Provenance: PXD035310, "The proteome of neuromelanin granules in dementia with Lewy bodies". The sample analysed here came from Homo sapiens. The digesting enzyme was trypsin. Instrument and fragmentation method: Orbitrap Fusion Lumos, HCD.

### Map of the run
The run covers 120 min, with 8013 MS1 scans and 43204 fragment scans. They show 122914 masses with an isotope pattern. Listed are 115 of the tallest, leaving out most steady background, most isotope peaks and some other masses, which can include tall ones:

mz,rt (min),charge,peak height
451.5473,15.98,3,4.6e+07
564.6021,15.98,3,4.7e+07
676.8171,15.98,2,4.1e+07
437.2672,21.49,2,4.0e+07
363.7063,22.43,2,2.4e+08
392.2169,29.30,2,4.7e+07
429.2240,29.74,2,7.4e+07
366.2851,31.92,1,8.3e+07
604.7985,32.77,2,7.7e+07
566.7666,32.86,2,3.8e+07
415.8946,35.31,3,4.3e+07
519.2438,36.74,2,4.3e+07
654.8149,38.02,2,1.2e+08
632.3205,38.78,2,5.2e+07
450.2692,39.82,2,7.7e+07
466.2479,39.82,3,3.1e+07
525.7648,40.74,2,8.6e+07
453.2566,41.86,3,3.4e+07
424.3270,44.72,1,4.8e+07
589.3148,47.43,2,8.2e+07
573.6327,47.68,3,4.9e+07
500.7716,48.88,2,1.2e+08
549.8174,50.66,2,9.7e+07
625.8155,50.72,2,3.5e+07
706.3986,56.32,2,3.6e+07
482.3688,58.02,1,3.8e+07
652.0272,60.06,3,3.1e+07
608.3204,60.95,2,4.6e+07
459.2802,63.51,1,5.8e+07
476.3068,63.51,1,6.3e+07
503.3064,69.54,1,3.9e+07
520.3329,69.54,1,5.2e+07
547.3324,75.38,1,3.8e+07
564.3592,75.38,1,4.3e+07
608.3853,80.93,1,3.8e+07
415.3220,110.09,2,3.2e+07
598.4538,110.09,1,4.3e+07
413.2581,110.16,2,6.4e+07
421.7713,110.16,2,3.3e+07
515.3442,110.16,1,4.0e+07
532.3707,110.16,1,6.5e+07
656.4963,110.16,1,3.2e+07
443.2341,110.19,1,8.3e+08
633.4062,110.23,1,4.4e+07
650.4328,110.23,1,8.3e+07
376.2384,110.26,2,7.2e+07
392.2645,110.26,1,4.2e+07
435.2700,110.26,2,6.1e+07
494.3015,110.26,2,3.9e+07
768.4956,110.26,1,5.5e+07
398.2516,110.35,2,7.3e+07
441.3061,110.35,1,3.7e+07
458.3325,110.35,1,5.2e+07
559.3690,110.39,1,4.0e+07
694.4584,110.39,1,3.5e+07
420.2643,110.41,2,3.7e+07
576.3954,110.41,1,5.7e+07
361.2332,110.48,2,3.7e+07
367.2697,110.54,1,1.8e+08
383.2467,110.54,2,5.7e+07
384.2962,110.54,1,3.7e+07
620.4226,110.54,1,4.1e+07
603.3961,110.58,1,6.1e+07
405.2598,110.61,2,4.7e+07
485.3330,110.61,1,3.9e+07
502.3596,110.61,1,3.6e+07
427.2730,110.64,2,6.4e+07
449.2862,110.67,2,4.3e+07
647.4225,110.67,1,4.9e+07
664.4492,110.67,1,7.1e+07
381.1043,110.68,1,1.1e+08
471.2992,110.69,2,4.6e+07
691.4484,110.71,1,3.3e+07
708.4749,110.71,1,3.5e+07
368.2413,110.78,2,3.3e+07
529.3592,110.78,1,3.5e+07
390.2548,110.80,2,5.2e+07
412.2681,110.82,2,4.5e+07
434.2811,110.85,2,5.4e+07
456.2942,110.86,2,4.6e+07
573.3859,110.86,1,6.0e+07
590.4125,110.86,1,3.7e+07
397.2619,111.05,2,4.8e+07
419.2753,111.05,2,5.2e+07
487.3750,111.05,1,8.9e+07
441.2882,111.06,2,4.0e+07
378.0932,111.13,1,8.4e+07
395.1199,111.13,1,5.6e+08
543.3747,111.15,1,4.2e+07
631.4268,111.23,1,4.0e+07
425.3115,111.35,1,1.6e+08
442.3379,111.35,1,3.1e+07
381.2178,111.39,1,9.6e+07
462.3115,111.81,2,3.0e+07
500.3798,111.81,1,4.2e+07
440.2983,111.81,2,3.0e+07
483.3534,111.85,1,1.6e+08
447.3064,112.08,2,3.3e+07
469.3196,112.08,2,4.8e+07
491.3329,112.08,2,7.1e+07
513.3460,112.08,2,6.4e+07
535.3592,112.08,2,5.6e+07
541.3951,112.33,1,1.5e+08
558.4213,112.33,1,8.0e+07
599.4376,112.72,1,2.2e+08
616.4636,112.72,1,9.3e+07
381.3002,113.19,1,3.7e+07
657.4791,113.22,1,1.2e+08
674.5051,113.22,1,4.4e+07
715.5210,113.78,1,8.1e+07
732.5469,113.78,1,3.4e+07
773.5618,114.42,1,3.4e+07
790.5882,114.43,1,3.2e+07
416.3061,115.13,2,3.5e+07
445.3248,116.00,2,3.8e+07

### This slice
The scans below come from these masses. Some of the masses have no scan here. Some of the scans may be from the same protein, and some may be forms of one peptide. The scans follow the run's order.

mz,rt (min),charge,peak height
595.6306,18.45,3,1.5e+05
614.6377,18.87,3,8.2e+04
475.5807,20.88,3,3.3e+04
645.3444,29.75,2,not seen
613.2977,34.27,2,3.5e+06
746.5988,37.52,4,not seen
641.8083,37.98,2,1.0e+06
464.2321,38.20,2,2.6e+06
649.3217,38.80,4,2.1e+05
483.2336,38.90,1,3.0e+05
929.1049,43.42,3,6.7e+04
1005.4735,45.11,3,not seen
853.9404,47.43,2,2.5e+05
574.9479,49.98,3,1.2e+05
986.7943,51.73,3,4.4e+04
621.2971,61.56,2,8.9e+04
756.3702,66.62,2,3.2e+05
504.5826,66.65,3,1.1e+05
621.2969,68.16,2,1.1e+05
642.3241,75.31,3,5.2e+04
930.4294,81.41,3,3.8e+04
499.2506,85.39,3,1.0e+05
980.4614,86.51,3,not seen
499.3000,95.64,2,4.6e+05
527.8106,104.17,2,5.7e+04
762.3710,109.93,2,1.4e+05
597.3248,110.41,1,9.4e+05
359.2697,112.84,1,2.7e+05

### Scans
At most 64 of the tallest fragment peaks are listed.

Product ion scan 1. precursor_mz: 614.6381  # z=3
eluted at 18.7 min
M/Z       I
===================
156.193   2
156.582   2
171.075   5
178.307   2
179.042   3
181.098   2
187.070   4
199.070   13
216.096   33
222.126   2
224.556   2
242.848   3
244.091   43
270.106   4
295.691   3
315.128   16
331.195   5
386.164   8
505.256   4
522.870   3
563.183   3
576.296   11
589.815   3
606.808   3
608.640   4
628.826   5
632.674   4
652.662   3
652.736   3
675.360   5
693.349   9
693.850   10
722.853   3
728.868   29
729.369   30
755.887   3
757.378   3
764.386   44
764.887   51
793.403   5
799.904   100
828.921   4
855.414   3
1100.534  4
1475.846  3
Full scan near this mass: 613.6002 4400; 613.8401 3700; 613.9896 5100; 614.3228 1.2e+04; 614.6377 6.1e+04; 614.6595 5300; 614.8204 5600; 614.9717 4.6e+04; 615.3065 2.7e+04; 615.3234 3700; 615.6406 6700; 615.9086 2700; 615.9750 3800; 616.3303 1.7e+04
Best hit: [Carbamidomethyl]-GEAAAERPGEAAVASSPSK
Est. probability: 0.60
Other possibilities: GE[Carbamidomethyl]AAAERPGEAAVASSPSK (0.10)
From: Myristoylated alanine-rich C-kinase substrate (MARCKS, P29966), if the peptide is right
Peak assignments (top candidate): y3 at 331.195, y5 at 505.256, y6 at 576.296, y7 at 675.360, y13^2+ at 628.826, y14^2+ at 693.349, y15^2+ at 728.868, y16^2+ at 764.386, y17^2+ at 799.904, b2 at 244.091, b3 at 315.128, b4 at 386.164, y8-17 at 729.369, y18-18^2+ at 855.414, a2 at 216.096, internal-GE at 187.070, y14^2+ 13C at 693.850, y16^2+ 13C at 764.887

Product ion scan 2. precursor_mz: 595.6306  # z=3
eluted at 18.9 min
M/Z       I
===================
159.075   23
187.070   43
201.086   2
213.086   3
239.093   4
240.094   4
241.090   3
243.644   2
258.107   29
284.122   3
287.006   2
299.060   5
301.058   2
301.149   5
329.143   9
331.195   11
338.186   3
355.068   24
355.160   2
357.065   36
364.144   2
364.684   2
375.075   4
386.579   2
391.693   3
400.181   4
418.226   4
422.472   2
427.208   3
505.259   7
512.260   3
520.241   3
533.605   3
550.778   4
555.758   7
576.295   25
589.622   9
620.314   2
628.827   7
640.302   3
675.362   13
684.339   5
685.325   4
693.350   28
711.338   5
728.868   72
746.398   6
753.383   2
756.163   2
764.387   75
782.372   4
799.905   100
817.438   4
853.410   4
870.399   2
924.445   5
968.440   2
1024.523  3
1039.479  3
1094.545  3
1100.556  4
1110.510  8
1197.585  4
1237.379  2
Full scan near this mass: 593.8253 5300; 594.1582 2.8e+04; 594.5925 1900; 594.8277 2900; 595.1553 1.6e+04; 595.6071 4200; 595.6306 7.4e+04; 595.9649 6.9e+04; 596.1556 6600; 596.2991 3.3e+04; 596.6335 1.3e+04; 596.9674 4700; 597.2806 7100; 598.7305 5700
Best hit: GEAAAERPGEAAVASSPSK
Est. probability: 0.99
Other possibilities: none found
From: Myristoylated alanine-rich C-kinase substrate (MARCKS, P29966)
Peak assignments: y3 at 331.195, y4 at 418.226, y5 at 505.259, y6 at 576.295, y7 at 675.362, y7^2+ at 338.186, y8 at 746.398, y9 at 817.438, y12 at 1100.556, y12^2+ at 550.778, y13^2+ at 628.827, y14^2+ at 693.350, y15^2+ at 728.868, y16^2+ at 764.387, y17^2+ at 799.905, y17^3+ at 533.605, b2 at 187.070, b3 at 258.107, b4 at 329.143, b5 at 400.181, b7 at 685.325, b8 at 782.372, b8^2+ at 391.693, b10 at 968.440, b11 at 1039.479, b11^2+ at 520.241, b12 at 1110.510, b12^2+ at 555.758, y13-17^2+ at 620.314, b3-18 at 240.094, a2 at 159.075, a4 at 301.149, p-18^3+ at 589.622, internal-EA at 201.086, internal-PGE at 284.122, internal-PGEA at 355.160

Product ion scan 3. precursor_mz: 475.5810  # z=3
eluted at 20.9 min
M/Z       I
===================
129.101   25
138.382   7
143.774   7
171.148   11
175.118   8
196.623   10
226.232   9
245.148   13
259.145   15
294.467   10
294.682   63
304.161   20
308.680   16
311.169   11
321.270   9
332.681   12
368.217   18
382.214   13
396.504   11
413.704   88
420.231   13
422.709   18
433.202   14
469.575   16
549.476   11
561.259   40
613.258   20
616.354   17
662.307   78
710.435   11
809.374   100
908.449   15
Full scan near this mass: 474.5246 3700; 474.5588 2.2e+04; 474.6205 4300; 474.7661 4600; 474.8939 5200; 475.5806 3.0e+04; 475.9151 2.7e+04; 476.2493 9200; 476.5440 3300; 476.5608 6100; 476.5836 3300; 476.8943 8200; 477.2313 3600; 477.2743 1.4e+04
Best hit: HKGPPVFTQEER
Est. probability: 0.99
Other possibilities: none found
From: Ethanolamine-phosphate cytidylyltransferase (PCYT2, Q99447)
Peak assignments: y1 at 175.118, y2 at 304.161, y3 at 433.202, y4 at 561.259, y5 at 662.307, y6 at 809.374, y7 at 908.449, b4 at 420.231, b5^2+ at 259.145, b6 at 616.354, b6^2+ at 308.680, b7^2+ at 382.214, p-18^3+ at 469.575

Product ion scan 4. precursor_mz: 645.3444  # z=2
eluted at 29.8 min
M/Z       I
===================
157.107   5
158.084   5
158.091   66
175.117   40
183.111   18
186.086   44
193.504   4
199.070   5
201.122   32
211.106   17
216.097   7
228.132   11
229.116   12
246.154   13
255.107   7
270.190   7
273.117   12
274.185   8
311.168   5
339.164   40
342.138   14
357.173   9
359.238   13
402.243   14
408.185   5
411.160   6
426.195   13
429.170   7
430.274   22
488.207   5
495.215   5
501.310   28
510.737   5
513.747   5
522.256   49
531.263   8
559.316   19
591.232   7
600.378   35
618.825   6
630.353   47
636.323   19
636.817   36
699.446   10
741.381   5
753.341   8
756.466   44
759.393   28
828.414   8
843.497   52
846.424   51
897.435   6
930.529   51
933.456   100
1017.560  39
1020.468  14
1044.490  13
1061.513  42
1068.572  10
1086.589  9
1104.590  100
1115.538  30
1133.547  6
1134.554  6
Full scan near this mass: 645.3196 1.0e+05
Best hit: [Carbamidomethyl]-GASSSSGVVVQVR
Est. probability: 0.70
Other possibilities: none found
From: Protein stum homolog (STUM, Q69YW2), if the peptide is right
Peak assignments: y1 at 175.117, y2 at 274.185, y3 at 402.243, y4 at 501.310, y5 at 600.378, y6 at 699.446, y7 at 756.466, y8 at 843.497, y9 at 930.529, y10 at 1017.560, y11 at 1104.590, b2 at 186.086, b3 at 273.117, b7 at 591.232, y1-18 at 157.107, y11-18 at 1086.589, b3-18 at 255.107, b4-18 at 342.138, b5-18 at 429.170, a2 at 158.091, internal-VQ at 228.132

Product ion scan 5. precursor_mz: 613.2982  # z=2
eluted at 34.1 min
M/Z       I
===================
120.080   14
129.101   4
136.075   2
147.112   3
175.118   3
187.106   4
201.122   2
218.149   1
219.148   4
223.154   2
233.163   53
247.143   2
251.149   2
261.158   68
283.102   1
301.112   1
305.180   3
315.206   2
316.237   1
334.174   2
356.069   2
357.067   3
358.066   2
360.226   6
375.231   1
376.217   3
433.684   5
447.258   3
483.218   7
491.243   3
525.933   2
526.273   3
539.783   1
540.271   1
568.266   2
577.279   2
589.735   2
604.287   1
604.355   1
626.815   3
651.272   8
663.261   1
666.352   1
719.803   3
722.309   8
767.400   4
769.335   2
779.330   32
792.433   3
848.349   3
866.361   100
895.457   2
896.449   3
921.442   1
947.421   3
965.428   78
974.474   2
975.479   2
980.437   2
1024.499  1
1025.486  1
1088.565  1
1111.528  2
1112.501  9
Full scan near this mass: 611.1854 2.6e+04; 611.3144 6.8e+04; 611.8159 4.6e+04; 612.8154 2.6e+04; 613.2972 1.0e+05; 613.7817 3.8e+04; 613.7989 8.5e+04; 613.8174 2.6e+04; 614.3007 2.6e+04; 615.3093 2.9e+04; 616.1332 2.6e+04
Best hit: LFVSGAC[Carbamidomethyl]DASAK
Est. probability: 0.99
Other possibilities: none found
From: Guanine nucleotide-binding protein G(I)/G(S)/G(T) subunit beta-1 (GNB1, P62873)
Peak assignments: y1 at 147.112, y2 at 218.149, y3 at 305.180, y4 at 376.217, y5 at 491.243, y6 at 651.272, y7 at 722.309, y8 at 779.330, y9 at 866.361, y9^2+ at 433.684, y10 at 965.428, y10^2+ at 483.218, y11 at 1112.501, b2 at 261.158, b3 at 360.226, b4 at 447.258, y1-18 at 129.101, y2-17 at 201.122, y9-18 at 848.349, y10-18 at 947.421, a2 at 233.163, p-18^2+ at 604.287, internal-VS at 187.106, internal-FV-28 at 219.148, internal-FV at 247.143, internal-FVS at 334.174, imm F at 120.080
Likely co-fragmented peptide: ISEQTYQLSR, 2+, precursor 612.81. Ions: y1 at 175.118, y3 at 375.231, y5 at 666.352, y6 at 767.400, y7 at 895.457, y8 at 1024.499, y9 at 1111.528

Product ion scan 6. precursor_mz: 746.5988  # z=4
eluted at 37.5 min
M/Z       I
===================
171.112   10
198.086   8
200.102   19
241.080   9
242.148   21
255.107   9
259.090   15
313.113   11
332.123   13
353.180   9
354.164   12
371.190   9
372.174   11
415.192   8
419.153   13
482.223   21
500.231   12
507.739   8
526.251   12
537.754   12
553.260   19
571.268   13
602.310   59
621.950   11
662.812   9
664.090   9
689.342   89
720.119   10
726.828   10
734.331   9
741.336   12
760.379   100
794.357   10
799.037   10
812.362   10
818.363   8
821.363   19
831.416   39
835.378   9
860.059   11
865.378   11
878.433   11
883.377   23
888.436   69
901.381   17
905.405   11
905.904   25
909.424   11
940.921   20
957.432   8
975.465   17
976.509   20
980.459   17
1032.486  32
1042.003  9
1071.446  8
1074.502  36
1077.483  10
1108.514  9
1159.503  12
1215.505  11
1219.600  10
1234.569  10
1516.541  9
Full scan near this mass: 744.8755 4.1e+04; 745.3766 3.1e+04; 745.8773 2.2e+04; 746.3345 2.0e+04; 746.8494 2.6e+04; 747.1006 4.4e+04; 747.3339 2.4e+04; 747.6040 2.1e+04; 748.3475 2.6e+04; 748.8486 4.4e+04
Best hit: EELQAN[Deamidated]GSAPAADKEEPAAAGSGAASPSAAEK
Est. probability: 0.80
Other possibilities: none found
From: Myristoylated alanine-rich C-kinase substrate (MARCKS, P29966), if the peptide is right
Peak assignments: y6 at 602.310, y7 at 689.342, y8 at 760.379, y9 at 831.416, y10 at 888.436, y11 at 975.465, y12 at 1032.486, y23^2+ at 1042.003, b2 at 259.090, b3 at 372.174, b4 at 500.231, b5 at 571.268, b9 at 901.381, b16^2+ at 821.363, b18^2+ at 905.405, b19^2+ at 940.921, y12-18^2+ at 507.739, b2-18 at 241.080, b3-18 at 354.164, b4-18 at 482.223, b5-18 at 553.260, b9-18 at 883.377, b16-18^2+ at 812.362, internal-QA at 200.102, internal-LQ at 242.148, internal-ELQ-18 at 353.180, internal-ELQ at 371.190

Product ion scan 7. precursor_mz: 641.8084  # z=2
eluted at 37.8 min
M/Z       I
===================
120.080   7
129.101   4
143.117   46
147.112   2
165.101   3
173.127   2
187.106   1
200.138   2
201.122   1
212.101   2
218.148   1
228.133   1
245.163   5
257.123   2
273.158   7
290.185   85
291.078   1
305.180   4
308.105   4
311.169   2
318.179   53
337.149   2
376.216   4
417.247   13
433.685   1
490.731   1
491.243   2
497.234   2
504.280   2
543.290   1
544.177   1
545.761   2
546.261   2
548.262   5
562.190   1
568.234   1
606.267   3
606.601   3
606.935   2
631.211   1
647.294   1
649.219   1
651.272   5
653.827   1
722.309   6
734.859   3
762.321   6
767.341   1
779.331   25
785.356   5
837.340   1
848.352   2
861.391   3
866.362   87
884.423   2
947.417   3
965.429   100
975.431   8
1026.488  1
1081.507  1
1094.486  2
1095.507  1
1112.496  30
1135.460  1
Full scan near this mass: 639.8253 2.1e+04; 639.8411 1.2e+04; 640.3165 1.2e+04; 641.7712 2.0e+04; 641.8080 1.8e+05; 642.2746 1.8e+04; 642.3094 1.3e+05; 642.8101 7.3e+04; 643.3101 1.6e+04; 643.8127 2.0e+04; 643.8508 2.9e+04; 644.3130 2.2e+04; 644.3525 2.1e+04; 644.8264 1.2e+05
Relative to scan 5, this peptide measures about 57.02 Da heavier. The peaks in common include that scan's y5, y6, y7, y8, y9, y9^2+, y10 and y11. Shifted by that mass: scan 5's b2 to 318.179, b3 to 417.247, b4 to 504.280.
Best hit: [Carbamidomethyl]-LFVSGAC[Carbamidomethyl]DASAK
Est. probability: 0.85
Other possibilities: none found
From: Guanine nucleotide-binding protein G(I)/G(S)/G(T) subunit beta-1 (GNB1, P62873)
Peak assignments: y1 at 147.112, y2 at 218.148, y3 at 305.180, y4 at 376.216, y5 at 491.243, y6 at 651.272, y7 at 722.309, y8 at 779.331, y9 at 866.362, y9^2+ at 433.685, y10 at 965.429, y11 at 1112.496, b2 at 318.179, b3 at 417.247, b4 at 504.280, y1-18 at 129.101, y2-18 at 200.138, y2-17 at 201.122, y9-18 at 848.352, y10-18 at 947.417, y11-18 at 1094.486, b5-18 at 543.290, a1 at 143.117, a2 at 290.185, internal-VS at 187.106, imm F at 120.080

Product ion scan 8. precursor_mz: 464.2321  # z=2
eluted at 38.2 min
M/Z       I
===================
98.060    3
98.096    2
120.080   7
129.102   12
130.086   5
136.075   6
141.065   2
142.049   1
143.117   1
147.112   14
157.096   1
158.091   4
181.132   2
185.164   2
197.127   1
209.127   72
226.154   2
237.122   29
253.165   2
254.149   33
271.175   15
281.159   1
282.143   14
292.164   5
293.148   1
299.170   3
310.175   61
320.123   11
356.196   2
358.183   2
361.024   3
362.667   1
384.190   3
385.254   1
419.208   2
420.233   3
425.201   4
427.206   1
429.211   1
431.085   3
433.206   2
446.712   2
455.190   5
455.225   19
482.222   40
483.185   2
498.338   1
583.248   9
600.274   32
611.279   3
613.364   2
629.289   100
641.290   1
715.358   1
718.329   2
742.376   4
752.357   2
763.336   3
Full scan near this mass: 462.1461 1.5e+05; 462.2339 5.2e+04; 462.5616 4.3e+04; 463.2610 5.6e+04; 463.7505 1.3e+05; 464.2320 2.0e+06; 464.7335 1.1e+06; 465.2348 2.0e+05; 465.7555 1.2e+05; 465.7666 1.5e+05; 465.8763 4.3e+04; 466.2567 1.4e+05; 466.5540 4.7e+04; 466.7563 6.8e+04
Best hit: [Carbamidomethyl]-QIFGDYK
Est. probability: 0.80
Other possibilities: none found
From: Myelin proteolipid protein (PLP1, P60201), if the peptide is right
Peak assignments: y1 at 147.112, y2 at 310.175, y3 at 425.201, y4 at 482.222, y5 at 629.289, y6 at 742.376, b2 at 299.170, y1-18 at 129.102, y1-17 at 130.086, y2-18 at 292.164, y2-17 at 293.148, y5-18 at 611.279, b2-18 at 281.159, b2-17 at 282.143, b3-17 at 429.211, b5-18 at 600.274, b6-18 at 763.336, a1 at 158.091, a2 at 271.175, p-18^2+ at 455.225, internal-FGD at 320.123, internal-IFGD at 433.206, internal-FGDY at 483.185, imm F at 120.080, imm Y at 136.075

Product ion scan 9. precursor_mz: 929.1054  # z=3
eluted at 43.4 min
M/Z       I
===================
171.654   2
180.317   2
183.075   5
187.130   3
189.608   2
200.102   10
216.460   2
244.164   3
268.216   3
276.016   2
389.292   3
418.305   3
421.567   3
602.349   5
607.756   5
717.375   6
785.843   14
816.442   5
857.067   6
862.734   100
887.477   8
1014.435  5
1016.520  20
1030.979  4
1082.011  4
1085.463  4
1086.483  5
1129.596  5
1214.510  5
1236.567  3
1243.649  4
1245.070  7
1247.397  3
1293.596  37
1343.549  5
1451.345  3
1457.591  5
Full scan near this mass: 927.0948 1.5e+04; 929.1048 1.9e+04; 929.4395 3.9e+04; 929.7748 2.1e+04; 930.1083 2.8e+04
Best hit: AQPPTETGESSQAEENIEAVDETKPK
Est. probability: 0.90
Other possibilities: none found
From: Neuromodulin (GAP43, P17677)
Peak assignments: y2 at 244.164, y5 at 602.349, y6 at 717.375, y7 at 816.442, y8 at 887.477, y9 at 1016.520, y10 at 1129.596, y11 at 1243.649, y19^2+ at 1030.979, y23^2+ at 1245.070, y24^2+ at 1293.596, y24^3+ at 862.734, b2 at 200.102, b11 at 1085.463, y23-17^2+ at 1236.567, b2-17 at 183.075

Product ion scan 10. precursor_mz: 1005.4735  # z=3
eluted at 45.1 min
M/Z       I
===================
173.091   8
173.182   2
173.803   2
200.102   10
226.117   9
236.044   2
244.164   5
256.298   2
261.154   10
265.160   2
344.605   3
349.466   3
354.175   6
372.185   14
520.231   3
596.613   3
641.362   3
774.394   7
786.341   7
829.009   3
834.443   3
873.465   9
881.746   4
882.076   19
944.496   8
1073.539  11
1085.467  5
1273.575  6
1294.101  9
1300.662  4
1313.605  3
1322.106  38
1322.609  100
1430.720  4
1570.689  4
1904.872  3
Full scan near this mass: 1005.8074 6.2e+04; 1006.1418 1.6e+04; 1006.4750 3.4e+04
Best hit: ATAQPPTETGESSQAEENIEAVDETK[Carbamidomethyl]PK
Est. probability: 0.20
Other possibilities: ATAQPPTETGESSQAEENIEAVDE[Carbamidomethyl]TKPK (0.15)
From: Neuromodulin (GAP43, P17677), if the peptide is right
Peak assignments (top candidate): y2 at 244.164, y6 at 774.394, y7 at 873.465, y8 at 944.496, y9 at 1073.539, y11 at 1300.662, y23^2+ at 1273.575, y24^2+ at 1322.106, b2 at 173.091, b4 at 372.185, y5-18 at 641.362, y24-17^2+ at 1313.605, b3-18 at 226.117, b4-18 at 354.175, y24^2+ 13C at 1322.609

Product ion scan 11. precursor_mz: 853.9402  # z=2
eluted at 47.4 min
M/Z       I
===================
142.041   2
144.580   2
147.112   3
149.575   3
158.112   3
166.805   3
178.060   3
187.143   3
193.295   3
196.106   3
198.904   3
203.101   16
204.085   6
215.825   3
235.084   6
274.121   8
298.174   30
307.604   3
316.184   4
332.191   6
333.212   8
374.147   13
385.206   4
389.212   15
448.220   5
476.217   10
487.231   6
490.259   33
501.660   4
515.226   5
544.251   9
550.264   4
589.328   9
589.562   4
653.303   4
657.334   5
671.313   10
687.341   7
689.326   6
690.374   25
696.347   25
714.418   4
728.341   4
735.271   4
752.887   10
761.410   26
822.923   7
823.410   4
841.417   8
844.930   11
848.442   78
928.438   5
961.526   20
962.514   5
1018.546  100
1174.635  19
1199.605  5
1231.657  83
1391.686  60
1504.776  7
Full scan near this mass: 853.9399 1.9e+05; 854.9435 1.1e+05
Best hit: TTIC[Carbamidomethyl]GK[Formyl]GLSATVTGGQK
Est. probability: 0.90
Other possibilities: none found
From: Myelin proteolipid protein (PLP1, P60201)
Peak assignments: y1 at 147.112, y3 at 332.191, y4 at 389.212, y5 at 490.259, y6 at 589.328, y7 at 690.374, y8 at 761.410, y9 at 848.442, y10 at 961.526, y11 at 1018.546, y12 at 1174.635, y13 at 1231.657, y14 at 1391.686, y14^2+ at 696.347, y15 at 1504.776, y15^2+ at 752.887, b2 at 203.101, b3 at 316.184, b4 at 476.217, b6 at 689.326, y14-18^2+ at 687.341, b3-18 at 298.174, b5-18 at 515.226, b6-18 at 671.313, b7-18 at 728.341, b8-18 at 841.417, b12-18 at 1199.605, a4 at 448.220, p-18^2+ at 844.930, internal-IC[Carbamidomethyl] at 274.121, internal-C[Carbamidomethyl]GK[Formyl] at 374.147, internal-IC[Carbamidomethyl]GK[Formyl] at 487.231

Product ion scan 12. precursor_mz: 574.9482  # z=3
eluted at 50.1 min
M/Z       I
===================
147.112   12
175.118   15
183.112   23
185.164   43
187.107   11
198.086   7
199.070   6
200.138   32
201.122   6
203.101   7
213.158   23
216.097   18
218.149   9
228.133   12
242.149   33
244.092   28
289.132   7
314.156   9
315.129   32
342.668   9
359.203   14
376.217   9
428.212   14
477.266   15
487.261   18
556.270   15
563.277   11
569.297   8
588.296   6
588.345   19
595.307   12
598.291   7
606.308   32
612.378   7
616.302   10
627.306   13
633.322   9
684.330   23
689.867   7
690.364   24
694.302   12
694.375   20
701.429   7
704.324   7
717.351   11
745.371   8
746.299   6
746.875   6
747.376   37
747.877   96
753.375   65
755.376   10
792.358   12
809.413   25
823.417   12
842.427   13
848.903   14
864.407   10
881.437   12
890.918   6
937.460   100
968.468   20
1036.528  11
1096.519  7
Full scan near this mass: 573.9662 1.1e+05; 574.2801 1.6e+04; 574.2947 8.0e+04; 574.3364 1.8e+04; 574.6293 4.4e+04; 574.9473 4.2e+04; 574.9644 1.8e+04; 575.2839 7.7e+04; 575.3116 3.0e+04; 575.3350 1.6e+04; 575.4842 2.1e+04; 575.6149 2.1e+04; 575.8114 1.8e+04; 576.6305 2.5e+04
Best hit: [Carbamidomethyl]-ADALQAGASQFETSAAK
Est. probability: 0.70
Other possibilities: none found
From: Vesicle-associated membrane protein 2 (VAMP2, P63027) (or a close relative), if the peptide is right
Peak assignments: y1 at 147.112, y2 at 218.149, y4 at 376.217, y5 at 477.266, y6 at 606.308, y7 at 753.375, y8 at 881.437, y9 at 968.468, y11 at 1096.519, b2 at 244.092, b3 at 315.129, b4 at 428.212, b5 at 556.270, b6 at 627.306, b7 at 684.330, y2-18 at 200.138, y2-17 at 201.122, y6-18 at 588.296, y8-17 at 864.407, a2 at 216.097

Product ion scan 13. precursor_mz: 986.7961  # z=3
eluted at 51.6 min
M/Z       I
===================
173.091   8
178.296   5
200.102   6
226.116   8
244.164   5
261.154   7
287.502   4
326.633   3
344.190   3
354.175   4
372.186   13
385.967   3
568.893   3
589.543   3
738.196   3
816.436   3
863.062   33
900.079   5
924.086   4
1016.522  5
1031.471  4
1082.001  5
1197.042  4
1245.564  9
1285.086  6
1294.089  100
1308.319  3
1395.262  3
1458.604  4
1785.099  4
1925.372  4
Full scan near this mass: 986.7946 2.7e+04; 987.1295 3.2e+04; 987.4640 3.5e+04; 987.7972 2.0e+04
Relative to scan 9, the neutral mass is about 173.07 Da heavier. The peaks in common include that scan's y2, y7 and y9.
Best hit: ATAQPPTETGESSQAEEN[Deamidated]IEAVDETKPK
Est. probability: 0.65
Other possibilities: ATAQPPTETGESSQ[Deamidated]AEENIEAVDETKPK (0.20)
From: Neuromodulin (GAP43, P17677)
Peak assignments (top candidate): y2 at 244.164, y7 at 816.436, y9 at 1016.522, y19^2+ at 1031.471, y20^2+ at 1082.001, y22^2+ at 1197.042, y23^2+ at 1245.564, y24^2+ at 1294.089, b2 at 173.091, b4 at 372.186, y24-18^2+ at 1285.086, b3-18 at 226.116, b4-18 at 354.175, a4 at 344.190, internal-AQ at 200.102

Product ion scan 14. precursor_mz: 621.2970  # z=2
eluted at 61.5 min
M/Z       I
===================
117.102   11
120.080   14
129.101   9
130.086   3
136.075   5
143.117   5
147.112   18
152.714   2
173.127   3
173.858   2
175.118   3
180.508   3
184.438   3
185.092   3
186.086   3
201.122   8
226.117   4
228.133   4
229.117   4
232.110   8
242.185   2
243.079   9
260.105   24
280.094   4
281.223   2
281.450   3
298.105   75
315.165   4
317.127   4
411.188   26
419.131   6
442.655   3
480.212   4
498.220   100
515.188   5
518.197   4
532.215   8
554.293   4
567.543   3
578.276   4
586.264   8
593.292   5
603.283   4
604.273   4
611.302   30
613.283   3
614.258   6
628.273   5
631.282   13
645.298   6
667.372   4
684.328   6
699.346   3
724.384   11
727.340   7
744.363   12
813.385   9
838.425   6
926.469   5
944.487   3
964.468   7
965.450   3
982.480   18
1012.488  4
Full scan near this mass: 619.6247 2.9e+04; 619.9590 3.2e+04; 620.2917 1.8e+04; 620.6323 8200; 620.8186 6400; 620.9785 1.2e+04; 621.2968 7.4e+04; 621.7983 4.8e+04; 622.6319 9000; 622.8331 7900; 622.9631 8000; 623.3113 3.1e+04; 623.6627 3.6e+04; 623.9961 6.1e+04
Best hit: VC[Carbamidomethyl]GSNLLSIC[Trioxidation]K
Est. probability: 0.90
Other possibilities: none found
From: Myelin proteolipid protein (PLP1, P60201)
Peak assignments: y1 at 147.112, y2 at 298.105, y3 at 411.188, y4 at 498.220, y5 at 611.302, y6 at 724.384, y7 at 838.425, y9 at 982.480, b2 at 260.105, b3 at 317.127, b5 at 518.197, b6 at 631.282, b7 at 744.363, b9 at 944.487, y1-18 at 129.101, y1-17 at 130.086, y2-18 at 280.094, y4-18 at 480.212, y5-18 at 593.292, y9-18 at 964.468, y9-17 at 965.450, b6-17 at 614.258, b7-17 at 727.340, b8-18 at 813.385, b9-18 at 926.469, a2 at 232.110, internal-LS-28 at 173.127, internal-LS at 201.122, internal-NL at 228.133, internal-SNL at 315.165, internal-C[Carbamidomethyl]GSN at 419.131

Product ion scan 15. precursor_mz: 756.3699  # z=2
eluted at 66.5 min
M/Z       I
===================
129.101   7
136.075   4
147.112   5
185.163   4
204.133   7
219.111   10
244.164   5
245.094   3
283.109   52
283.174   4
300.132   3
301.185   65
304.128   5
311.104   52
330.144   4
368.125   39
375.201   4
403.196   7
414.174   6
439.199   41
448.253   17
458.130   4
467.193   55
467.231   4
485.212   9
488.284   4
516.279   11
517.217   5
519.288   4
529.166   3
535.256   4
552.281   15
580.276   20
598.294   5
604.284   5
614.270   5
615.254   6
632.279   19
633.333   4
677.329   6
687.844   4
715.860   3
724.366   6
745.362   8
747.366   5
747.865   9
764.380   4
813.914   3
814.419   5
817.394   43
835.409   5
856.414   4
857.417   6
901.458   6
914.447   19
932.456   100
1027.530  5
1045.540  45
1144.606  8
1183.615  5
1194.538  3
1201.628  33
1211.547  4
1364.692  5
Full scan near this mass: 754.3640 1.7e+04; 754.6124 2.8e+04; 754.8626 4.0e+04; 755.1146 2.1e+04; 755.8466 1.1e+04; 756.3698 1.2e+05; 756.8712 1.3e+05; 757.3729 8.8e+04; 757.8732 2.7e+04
Best hit: M[Oxidation]YGVLPW[Oxidation]NAFPGK
Est. probability: 0.90
Other possibilities: none found
From: Myelin proteolipid protein (PLP1, P60201)
Peak assignments: y1 at 147.112, y2 at 204.133, y3 at 301.185, y4 at 448.253, y5 at 519.288, y6 at 633.333, y7 at 835.409, y8 at 932.456, y9 at 1045.540, y10 at 1144.606, y11 at 1201.628, y12 at 1364.692, b2 at 311.104, b3 at 368.125, b4 at 467.193, b5 at 580.276, b6 at 677.329, b10 at 1211.547, y1-18 at 129.101, y3-18 at 283.174, b3-64 at 304.128, b4-64 at 403.196, b5-64 at 516.279, a2 at 283.109, a4 at 439.199, a5 at 552.281, p-64^2+ at 724.366, p-18^2+ at 747.366, internal-AF at 219.111, internal-PW[Oxidation] at 300.132, internal-PW[Oxidation]N at 414.174, internal-PW[Oxidation]NA at 485.212, internal-PW[Oxidation]NAF at 632.279, imm Y at 136.075, p-18^2+ 13C at 747.865

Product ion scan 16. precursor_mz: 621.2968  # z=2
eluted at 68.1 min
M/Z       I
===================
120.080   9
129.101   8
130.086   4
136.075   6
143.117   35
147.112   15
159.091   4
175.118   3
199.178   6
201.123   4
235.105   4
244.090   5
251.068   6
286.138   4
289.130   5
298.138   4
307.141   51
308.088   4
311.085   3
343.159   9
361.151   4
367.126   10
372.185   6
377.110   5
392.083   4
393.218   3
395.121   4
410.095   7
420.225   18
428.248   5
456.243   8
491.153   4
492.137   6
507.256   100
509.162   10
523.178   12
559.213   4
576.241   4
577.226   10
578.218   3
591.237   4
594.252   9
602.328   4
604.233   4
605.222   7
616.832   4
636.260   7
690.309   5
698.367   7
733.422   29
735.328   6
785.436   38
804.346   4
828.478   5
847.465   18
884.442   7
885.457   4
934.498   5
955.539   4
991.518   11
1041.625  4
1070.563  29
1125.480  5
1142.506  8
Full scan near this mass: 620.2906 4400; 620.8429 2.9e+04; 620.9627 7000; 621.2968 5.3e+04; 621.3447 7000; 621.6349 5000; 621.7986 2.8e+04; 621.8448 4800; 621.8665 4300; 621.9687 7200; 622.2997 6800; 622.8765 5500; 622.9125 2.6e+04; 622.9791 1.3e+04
Best hit: VC[Trioxidation]GSNLLSIC[Carbamidomethyl]K
Est. probability: 0.90
Other possibilities: none found
From: Myelin proteolipid protein (PLP1, P60201)
Peak assignments: y1 at 147.112, y2 at 307.141, y3 at 420.225, y4 at 507.256, y6 at 733.422, y7 at 847.465, y8 at 934.498, y9 at 991.518, y10 at 1142.506, b2 at 251.068, b3 at 308.088, b4 at 395.121, b5 at 509.162, b7 at 735.328, y1-18 at 129.101, y1-17 at 130.086, y2-18 at 289.130, y5-18 at 602.328, y10-17 at 1125.480, b4-18 at 377.110, b5-18 at 491.153, b5-17 at 492.137, b6-18 at 604.233, b6-17 at 605.222, b8-18 at 804.346, a4 at 367.126, internal-LS at 201.123, internal-SIC[Carbamidomethyl] at 361.151, internal-GSNL at 372.185, internal-C[Trioxidation]GSN at 410.095, internal-SNLL at 428.248

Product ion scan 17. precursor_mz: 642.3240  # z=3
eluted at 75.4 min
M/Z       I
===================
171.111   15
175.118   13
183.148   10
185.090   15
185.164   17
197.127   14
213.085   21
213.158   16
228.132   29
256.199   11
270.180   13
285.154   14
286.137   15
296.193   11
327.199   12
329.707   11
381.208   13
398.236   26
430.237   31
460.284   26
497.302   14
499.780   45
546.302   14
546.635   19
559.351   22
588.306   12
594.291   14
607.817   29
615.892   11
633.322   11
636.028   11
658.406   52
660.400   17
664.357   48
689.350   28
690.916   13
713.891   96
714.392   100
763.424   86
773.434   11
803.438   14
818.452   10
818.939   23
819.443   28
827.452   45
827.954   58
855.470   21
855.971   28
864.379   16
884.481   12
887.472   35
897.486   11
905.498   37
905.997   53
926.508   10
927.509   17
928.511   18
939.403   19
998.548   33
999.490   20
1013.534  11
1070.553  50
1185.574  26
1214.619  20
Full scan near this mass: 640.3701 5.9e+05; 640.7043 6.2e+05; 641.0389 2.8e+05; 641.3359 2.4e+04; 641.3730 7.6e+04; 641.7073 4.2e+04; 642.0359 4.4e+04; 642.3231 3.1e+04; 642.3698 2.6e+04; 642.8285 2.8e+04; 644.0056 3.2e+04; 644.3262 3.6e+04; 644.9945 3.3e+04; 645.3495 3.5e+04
Best hit: [Carbamidomethyl]-ILYM[Oxidation]TDEVNDPSLTIK
Est. probability: 0.40
Other possibilities: none found
From: Cytochrome c oxidase subunit 2 (MT-CO2, P00403), if the peptide is right
Peak assignments: y6 at 658.406, y6^2+ at 329.707, y7 at 773.434, y8 at 887.472, b1 at 171.111, b4 at 594.291, b7 at 939.403, a2 at 256.199

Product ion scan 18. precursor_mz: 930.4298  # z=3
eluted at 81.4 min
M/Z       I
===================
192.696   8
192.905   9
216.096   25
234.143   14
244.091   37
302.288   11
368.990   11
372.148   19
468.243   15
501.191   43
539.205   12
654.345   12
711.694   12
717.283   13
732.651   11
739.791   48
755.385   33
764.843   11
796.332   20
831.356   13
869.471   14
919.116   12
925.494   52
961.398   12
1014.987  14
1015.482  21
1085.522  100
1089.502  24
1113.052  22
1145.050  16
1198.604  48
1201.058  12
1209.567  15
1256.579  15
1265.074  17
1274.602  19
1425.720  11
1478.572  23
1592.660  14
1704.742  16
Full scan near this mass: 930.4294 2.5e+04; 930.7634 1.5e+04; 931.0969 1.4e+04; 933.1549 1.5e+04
Best hit: [Carbamidomethyl]-ADQELM[Oxidation]TYSHDNIIC[Carbamidomethyl]GITSVSFSK
Est. probability: 0.60
Other possibilities: AD[Carbamidomethyl]QELM[Oxidation]TYSHDNIIC[Carbamidomethyl]GITSVSFSK (0.10)
From: Guanine nucleotide-binding protein G(I)/G(S)/G(T) subunit beta-1 (GNB1, P62873), if the peptide is right
Peak assignments (top candidate): y2 at 234.143, y4 at 468.243, y6 at 654.345, y7 at 755.385, y9 at 925.494, y10 at 1085.522, y11 at 1198.604, y13 at 1425.720, y18^2+ at 1014.987, y20^2+ at 1145.050, y21^2+ at 1209.567, b2 at 244.091, b3 at 372.148, b4 at 501.191, b12 at 1478.572, b12^2+ at 739.791, b13^2+ at 796.332, b14 at 1704.742, b16^2+ at 961.398, y21-17^2+ at 1201.058, y22-17^2+ at 1265.074, a2 at 216.096, y18^2+ 13C at 1015.482

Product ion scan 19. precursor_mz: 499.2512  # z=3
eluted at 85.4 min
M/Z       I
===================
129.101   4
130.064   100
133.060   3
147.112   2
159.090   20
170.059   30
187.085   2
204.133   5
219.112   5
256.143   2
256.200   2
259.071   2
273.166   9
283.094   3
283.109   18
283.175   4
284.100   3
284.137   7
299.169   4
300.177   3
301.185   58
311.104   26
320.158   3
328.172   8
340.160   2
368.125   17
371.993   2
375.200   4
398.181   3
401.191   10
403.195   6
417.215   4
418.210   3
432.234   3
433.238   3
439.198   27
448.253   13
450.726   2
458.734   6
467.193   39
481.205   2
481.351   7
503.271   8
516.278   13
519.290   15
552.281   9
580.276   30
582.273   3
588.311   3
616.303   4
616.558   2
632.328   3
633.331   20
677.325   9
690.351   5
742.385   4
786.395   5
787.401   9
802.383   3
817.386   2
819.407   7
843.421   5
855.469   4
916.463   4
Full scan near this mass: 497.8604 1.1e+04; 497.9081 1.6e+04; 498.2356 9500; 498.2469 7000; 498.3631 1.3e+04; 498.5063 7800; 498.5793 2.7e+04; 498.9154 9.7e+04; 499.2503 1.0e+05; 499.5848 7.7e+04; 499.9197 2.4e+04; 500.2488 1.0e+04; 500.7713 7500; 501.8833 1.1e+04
Against scan 15, the neutral mass is about 15.99 Da lighter. The peaks in common include that scan's b5, b6, y1, y2, y3, y4, y5 and y6. Moved by the same mass: that scan's y7 to 819.407, y8 to 916.463.
Best hit: M[Oxidation]YGVLPWNAFPGK
Est. probability: 0.99
Other possibilities: none found
From: Myelin proteolipid protein (PLP1, P60201)
Peak assignments: y1 at 147.112, y2 at 204.133, y3 at 301.185, y4 at 448.253, y5 at 519.290, y6 at 633.331, y7 at 819.407, y8 at 916.463, y8^2+ at 458.734, b2 at 311.104, b3 at 368.125, b4 at 467.193, b5 at 580.276, b6 at 677.325, y1-18 at 129.101, y3-18 at 283.175, y6-17 at 616.303, y7-17 at 802.383, b4-64 at 403.195, b5-64 at 516.278, a2 at 283.109, a4 at 439.198, a5 at 552.281, internal-AF at 219.112, internal-PW-28 at 256.143, internal-PW at 284.137, internal-YGV at 320.158, internal-PWN at 398.181, internal-YGVL at 433.238, imm W at 159.090

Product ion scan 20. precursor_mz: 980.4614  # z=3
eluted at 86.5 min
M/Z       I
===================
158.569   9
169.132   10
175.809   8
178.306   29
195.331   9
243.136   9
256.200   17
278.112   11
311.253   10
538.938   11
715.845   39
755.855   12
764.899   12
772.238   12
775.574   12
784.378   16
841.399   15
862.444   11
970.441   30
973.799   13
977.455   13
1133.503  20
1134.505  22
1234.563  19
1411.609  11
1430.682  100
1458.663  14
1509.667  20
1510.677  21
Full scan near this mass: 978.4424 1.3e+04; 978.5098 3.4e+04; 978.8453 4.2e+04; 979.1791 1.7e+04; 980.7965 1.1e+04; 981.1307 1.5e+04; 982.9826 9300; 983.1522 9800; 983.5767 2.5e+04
Best hit: [Carbamidomethyl]-LLNQEEGEYYNVPVADADNC[Carbamidomethyl]SLLQK
Est. probability: 0.35
Other possibilities: none found
From: Protein kinase C gamma type (PRKCG, P05129), if the peptide is right
Peak assignments: y7 at 862.444, y11 at 1234.563, y13 at 1430.682, y13^2+ at 715.845, b6 at 784.378, b7 at 841.399, b8 at 970.441, b9 at 1133.503, b12 at 1509.667, y20-17^2+ at 1134.505, a2 at 256.200, internal-YN at 278.112, b12 13C at 1510.677

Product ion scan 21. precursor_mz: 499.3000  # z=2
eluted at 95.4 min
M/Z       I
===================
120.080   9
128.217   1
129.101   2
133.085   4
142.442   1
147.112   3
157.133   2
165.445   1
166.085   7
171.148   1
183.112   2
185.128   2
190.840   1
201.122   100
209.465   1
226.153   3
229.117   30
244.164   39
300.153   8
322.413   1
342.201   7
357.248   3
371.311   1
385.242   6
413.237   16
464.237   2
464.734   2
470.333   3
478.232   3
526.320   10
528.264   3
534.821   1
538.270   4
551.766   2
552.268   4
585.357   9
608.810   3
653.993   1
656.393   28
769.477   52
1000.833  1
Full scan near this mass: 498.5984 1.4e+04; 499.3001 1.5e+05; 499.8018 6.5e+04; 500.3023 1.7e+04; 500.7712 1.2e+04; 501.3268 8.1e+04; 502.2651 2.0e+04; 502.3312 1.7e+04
Best hit: DILADLIPK
Est. probability: 0.99
Other possibilities: none found
From: Citrate synthase, mitochondrial (CS, O75390)
Peak assignments: y1 at 147.112, y2 at 244.164, y3 at 357.248, y4 at 470.333, y5 at 585.357, y6 at 656.393, y7 at 769.477, y7^2+ at 385.242, b2 at 229.117, b3 at 342.201, b4 at 413.237, b5 at 528.264, y1-18 at 129.101, y2-18 at 226.153, a2 at 201.122, internal-LA-28 at 157.133, internal-LA at 185.128, internal-LAD at 300.153

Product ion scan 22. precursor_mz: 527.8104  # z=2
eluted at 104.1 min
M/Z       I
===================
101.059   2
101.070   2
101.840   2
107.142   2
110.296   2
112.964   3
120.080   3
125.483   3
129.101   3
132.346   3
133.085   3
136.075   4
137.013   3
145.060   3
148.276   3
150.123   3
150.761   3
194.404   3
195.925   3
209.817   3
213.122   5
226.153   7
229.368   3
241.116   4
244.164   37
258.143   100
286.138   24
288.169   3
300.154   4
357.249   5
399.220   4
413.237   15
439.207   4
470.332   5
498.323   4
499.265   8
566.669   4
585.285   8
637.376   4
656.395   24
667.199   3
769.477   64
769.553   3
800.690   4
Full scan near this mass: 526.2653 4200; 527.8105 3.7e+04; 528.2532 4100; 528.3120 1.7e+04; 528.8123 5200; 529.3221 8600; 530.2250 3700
Against scan 21, the neutral mass is about 57.02 Da heavier. Recurring here: that scan's y2, y3, y4, y6 and y7. Moved by the same mass: that scan's b2 to 286.138, b3 to 399.220, b5 to 585.285.
Best hit: [Carbamidomethyl]-DILADLIPK
Est. probability: 0.70
Other possibilities: none found
From: Citrate synthase, mitochondrial (CS, O75390), if the peptide is right
Peak assignments: y2 at 244.164, y3 at 357.249, y4 at 470.332, y6 at 656.395, y7 at 769.477, b2 at 286.138, b3 at 399.220, b5 at 585.285, y1-18 at 129.101, y2-18 at 226.153, a1 at 145.060, a2 at 258.143, internal-LAD at 300.154, internal-ILAD at 413.237

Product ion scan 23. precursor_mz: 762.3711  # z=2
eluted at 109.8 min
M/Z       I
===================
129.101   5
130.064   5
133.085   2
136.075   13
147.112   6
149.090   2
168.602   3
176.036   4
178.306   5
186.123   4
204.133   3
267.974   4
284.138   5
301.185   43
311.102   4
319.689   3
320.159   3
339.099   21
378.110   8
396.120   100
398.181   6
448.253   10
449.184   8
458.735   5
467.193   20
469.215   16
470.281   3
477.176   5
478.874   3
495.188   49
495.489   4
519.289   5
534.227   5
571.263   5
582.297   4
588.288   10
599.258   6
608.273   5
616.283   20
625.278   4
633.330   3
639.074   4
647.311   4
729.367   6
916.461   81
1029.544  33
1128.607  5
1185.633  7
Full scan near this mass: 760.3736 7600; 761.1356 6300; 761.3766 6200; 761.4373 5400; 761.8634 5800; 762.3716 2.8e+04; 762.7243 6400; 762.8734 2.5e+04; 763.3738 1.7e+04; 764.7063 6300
Against scan 15, this peptide measures about 12.00 Da heavier. Shared peaks include that scan's y1, y2, y3, y4, y5 and y6.
Best hit: [Formyl]-M[Oxidation]YGVLPWNAFPGK
Est. probability: 0.90
Other possibilities: none found
From: Myelin proteolipid protein (PLP1, P60201)
Peak assignments: y1 at 147.112, y2 at 204.133, y3 at 301.185, y4 at 448.253, y5 at 519.289, y6 at 633.330, y8 at 916.461, y8^2+ at 458.735, y9 at 1029.544, y10 at 1128.607, y11 at 1185.633, b1 at 176.036, b2 at 339.099, b3 at 396.120, b4 at 495.188, b5 at 608.273, y1-18 at 129.101, y2-18 at 186.123, b3-18 at 378.110, b4-18 at 477.176, a2 at 311.102, a4 at 467.193, internal-PW at 284.138, internal-YGV at 320.159, internal-PWN at 398.181, internal-PWNA at 469.215, internal-PWNAF at 616.283, imm Y at 136.075

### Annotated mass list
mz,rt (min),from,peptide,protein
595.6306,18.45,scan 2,GEAAAERPGEAAVASSPSK,MARCKS
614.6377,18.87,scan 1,[Carbamidomethyl]-GEAAAERPGEAAVASSPSK (uncertain),"MARCKS, if the peptide is right"
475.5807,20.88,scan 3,HKGPPVFTQEER,PCYT2
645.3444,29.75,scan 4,[Carbamidomethyl]-GASSSSGVVVQVR (uncertain),"STUM, if the peptide is right"
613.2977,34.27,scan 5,LFVSGAC[Carbamidomethyl]DASAK,GNB1
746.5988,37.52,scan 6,EELQAN[Deamidated]GSAPAADKEEPAAAGSGAASPSAAEK (uncertain),"MARCKS, if the peptide is right"
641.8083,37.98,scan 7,[Carbamidomethyl]-LFVSGAC[Carbamidomethyl]DASAK,GNB1
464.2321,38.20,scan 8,[Carbamidomethyl]-QIFGDYK (uncertain),"PLP1, if the peptide is right"
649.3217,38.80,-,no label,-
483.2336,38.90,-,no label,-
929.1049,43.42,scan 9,AQPPTETGESSQAEENIEAVDETKPK,GAP43
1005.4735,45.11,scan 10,ATAQPPTETGESSQAEENIEAVDETK[Carbamidomethyl]PK (only a guess),"GAP43, if the peptide is right"
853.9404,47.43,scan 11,TTIC[Carbamidomethyl]GK[Formyl]GLSATVTGGQK,PLP1
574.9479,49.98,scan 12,[Carbamidomethyl]-ADALQAGASQFETSAAK (uncertain),"VAMP2 (or a close relative), if the peptide is right"
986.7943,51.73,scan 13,ATAQPPTETGESSQAEEN[Deamidated]IEAVDETKPK (site uncertain),GAP43
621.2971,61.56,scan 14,VC[Carbamidomethyl]GSNLLSIC[Trioxidation]K,PLP1
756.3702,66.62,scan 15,M[Oxidation]YGVLPW[Oxidation]NAFPGK,PLP1
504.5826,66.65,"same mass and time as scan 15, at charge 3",M[Oxidation]YGVLPW[Oxidation]NAFPGK,PLP1
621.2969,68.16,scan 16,VC[Trioxidation]GSNLLSIC[Carbamidomethyl]K,PLP1
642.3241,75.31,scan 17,[Carbamidomethyl]-ILYM[Oxidation]TDEVNDPSLTIK (only a guess),"MT-CO2, if the peptide is right"
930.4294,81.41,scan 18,[Carbamidomethyl]-ADQELM[Oxidation]TYSHDNIIC[Carbamidomethyl]GITSVSFSK (uncertain),"GNB1, if the peptide is right"
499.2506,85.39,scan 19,M[Oxidation]YGVLPWNAFPGK,PLP1
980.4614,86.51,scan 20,[Carbamidomethyl]-LLNQEEGEYYNVPVADADNC[Carbamidomethyl]SLLQK (only a guess),"PRKCG, if the peptide is right"
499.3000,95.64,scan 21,DILADLIPK,CS
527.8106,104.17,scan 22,[Carbamidomethyl]-DILADLIPK (uncertain),"CS, if the peptide is right"
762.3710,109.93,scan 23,[Formyl]-M[Oxidation]YGVLPWNAFPGK,PLP1
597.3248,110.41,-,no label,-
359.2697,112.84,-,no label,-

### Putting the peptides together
- Scans 9 and 13: 2 peptides of Neuromodulin (GAP43, P17677). These scans cover residues 191-218 of its 238 residues. Scan 10 may belong here too.
- Scans 11, 14, 15, 16, 19 and 23: 3 peptides of Myelin proteolipid protein (PLP1, P60201). These scans cover residues 106-122 and 206-229 of its 277 residues. Scan 8 may belong here too.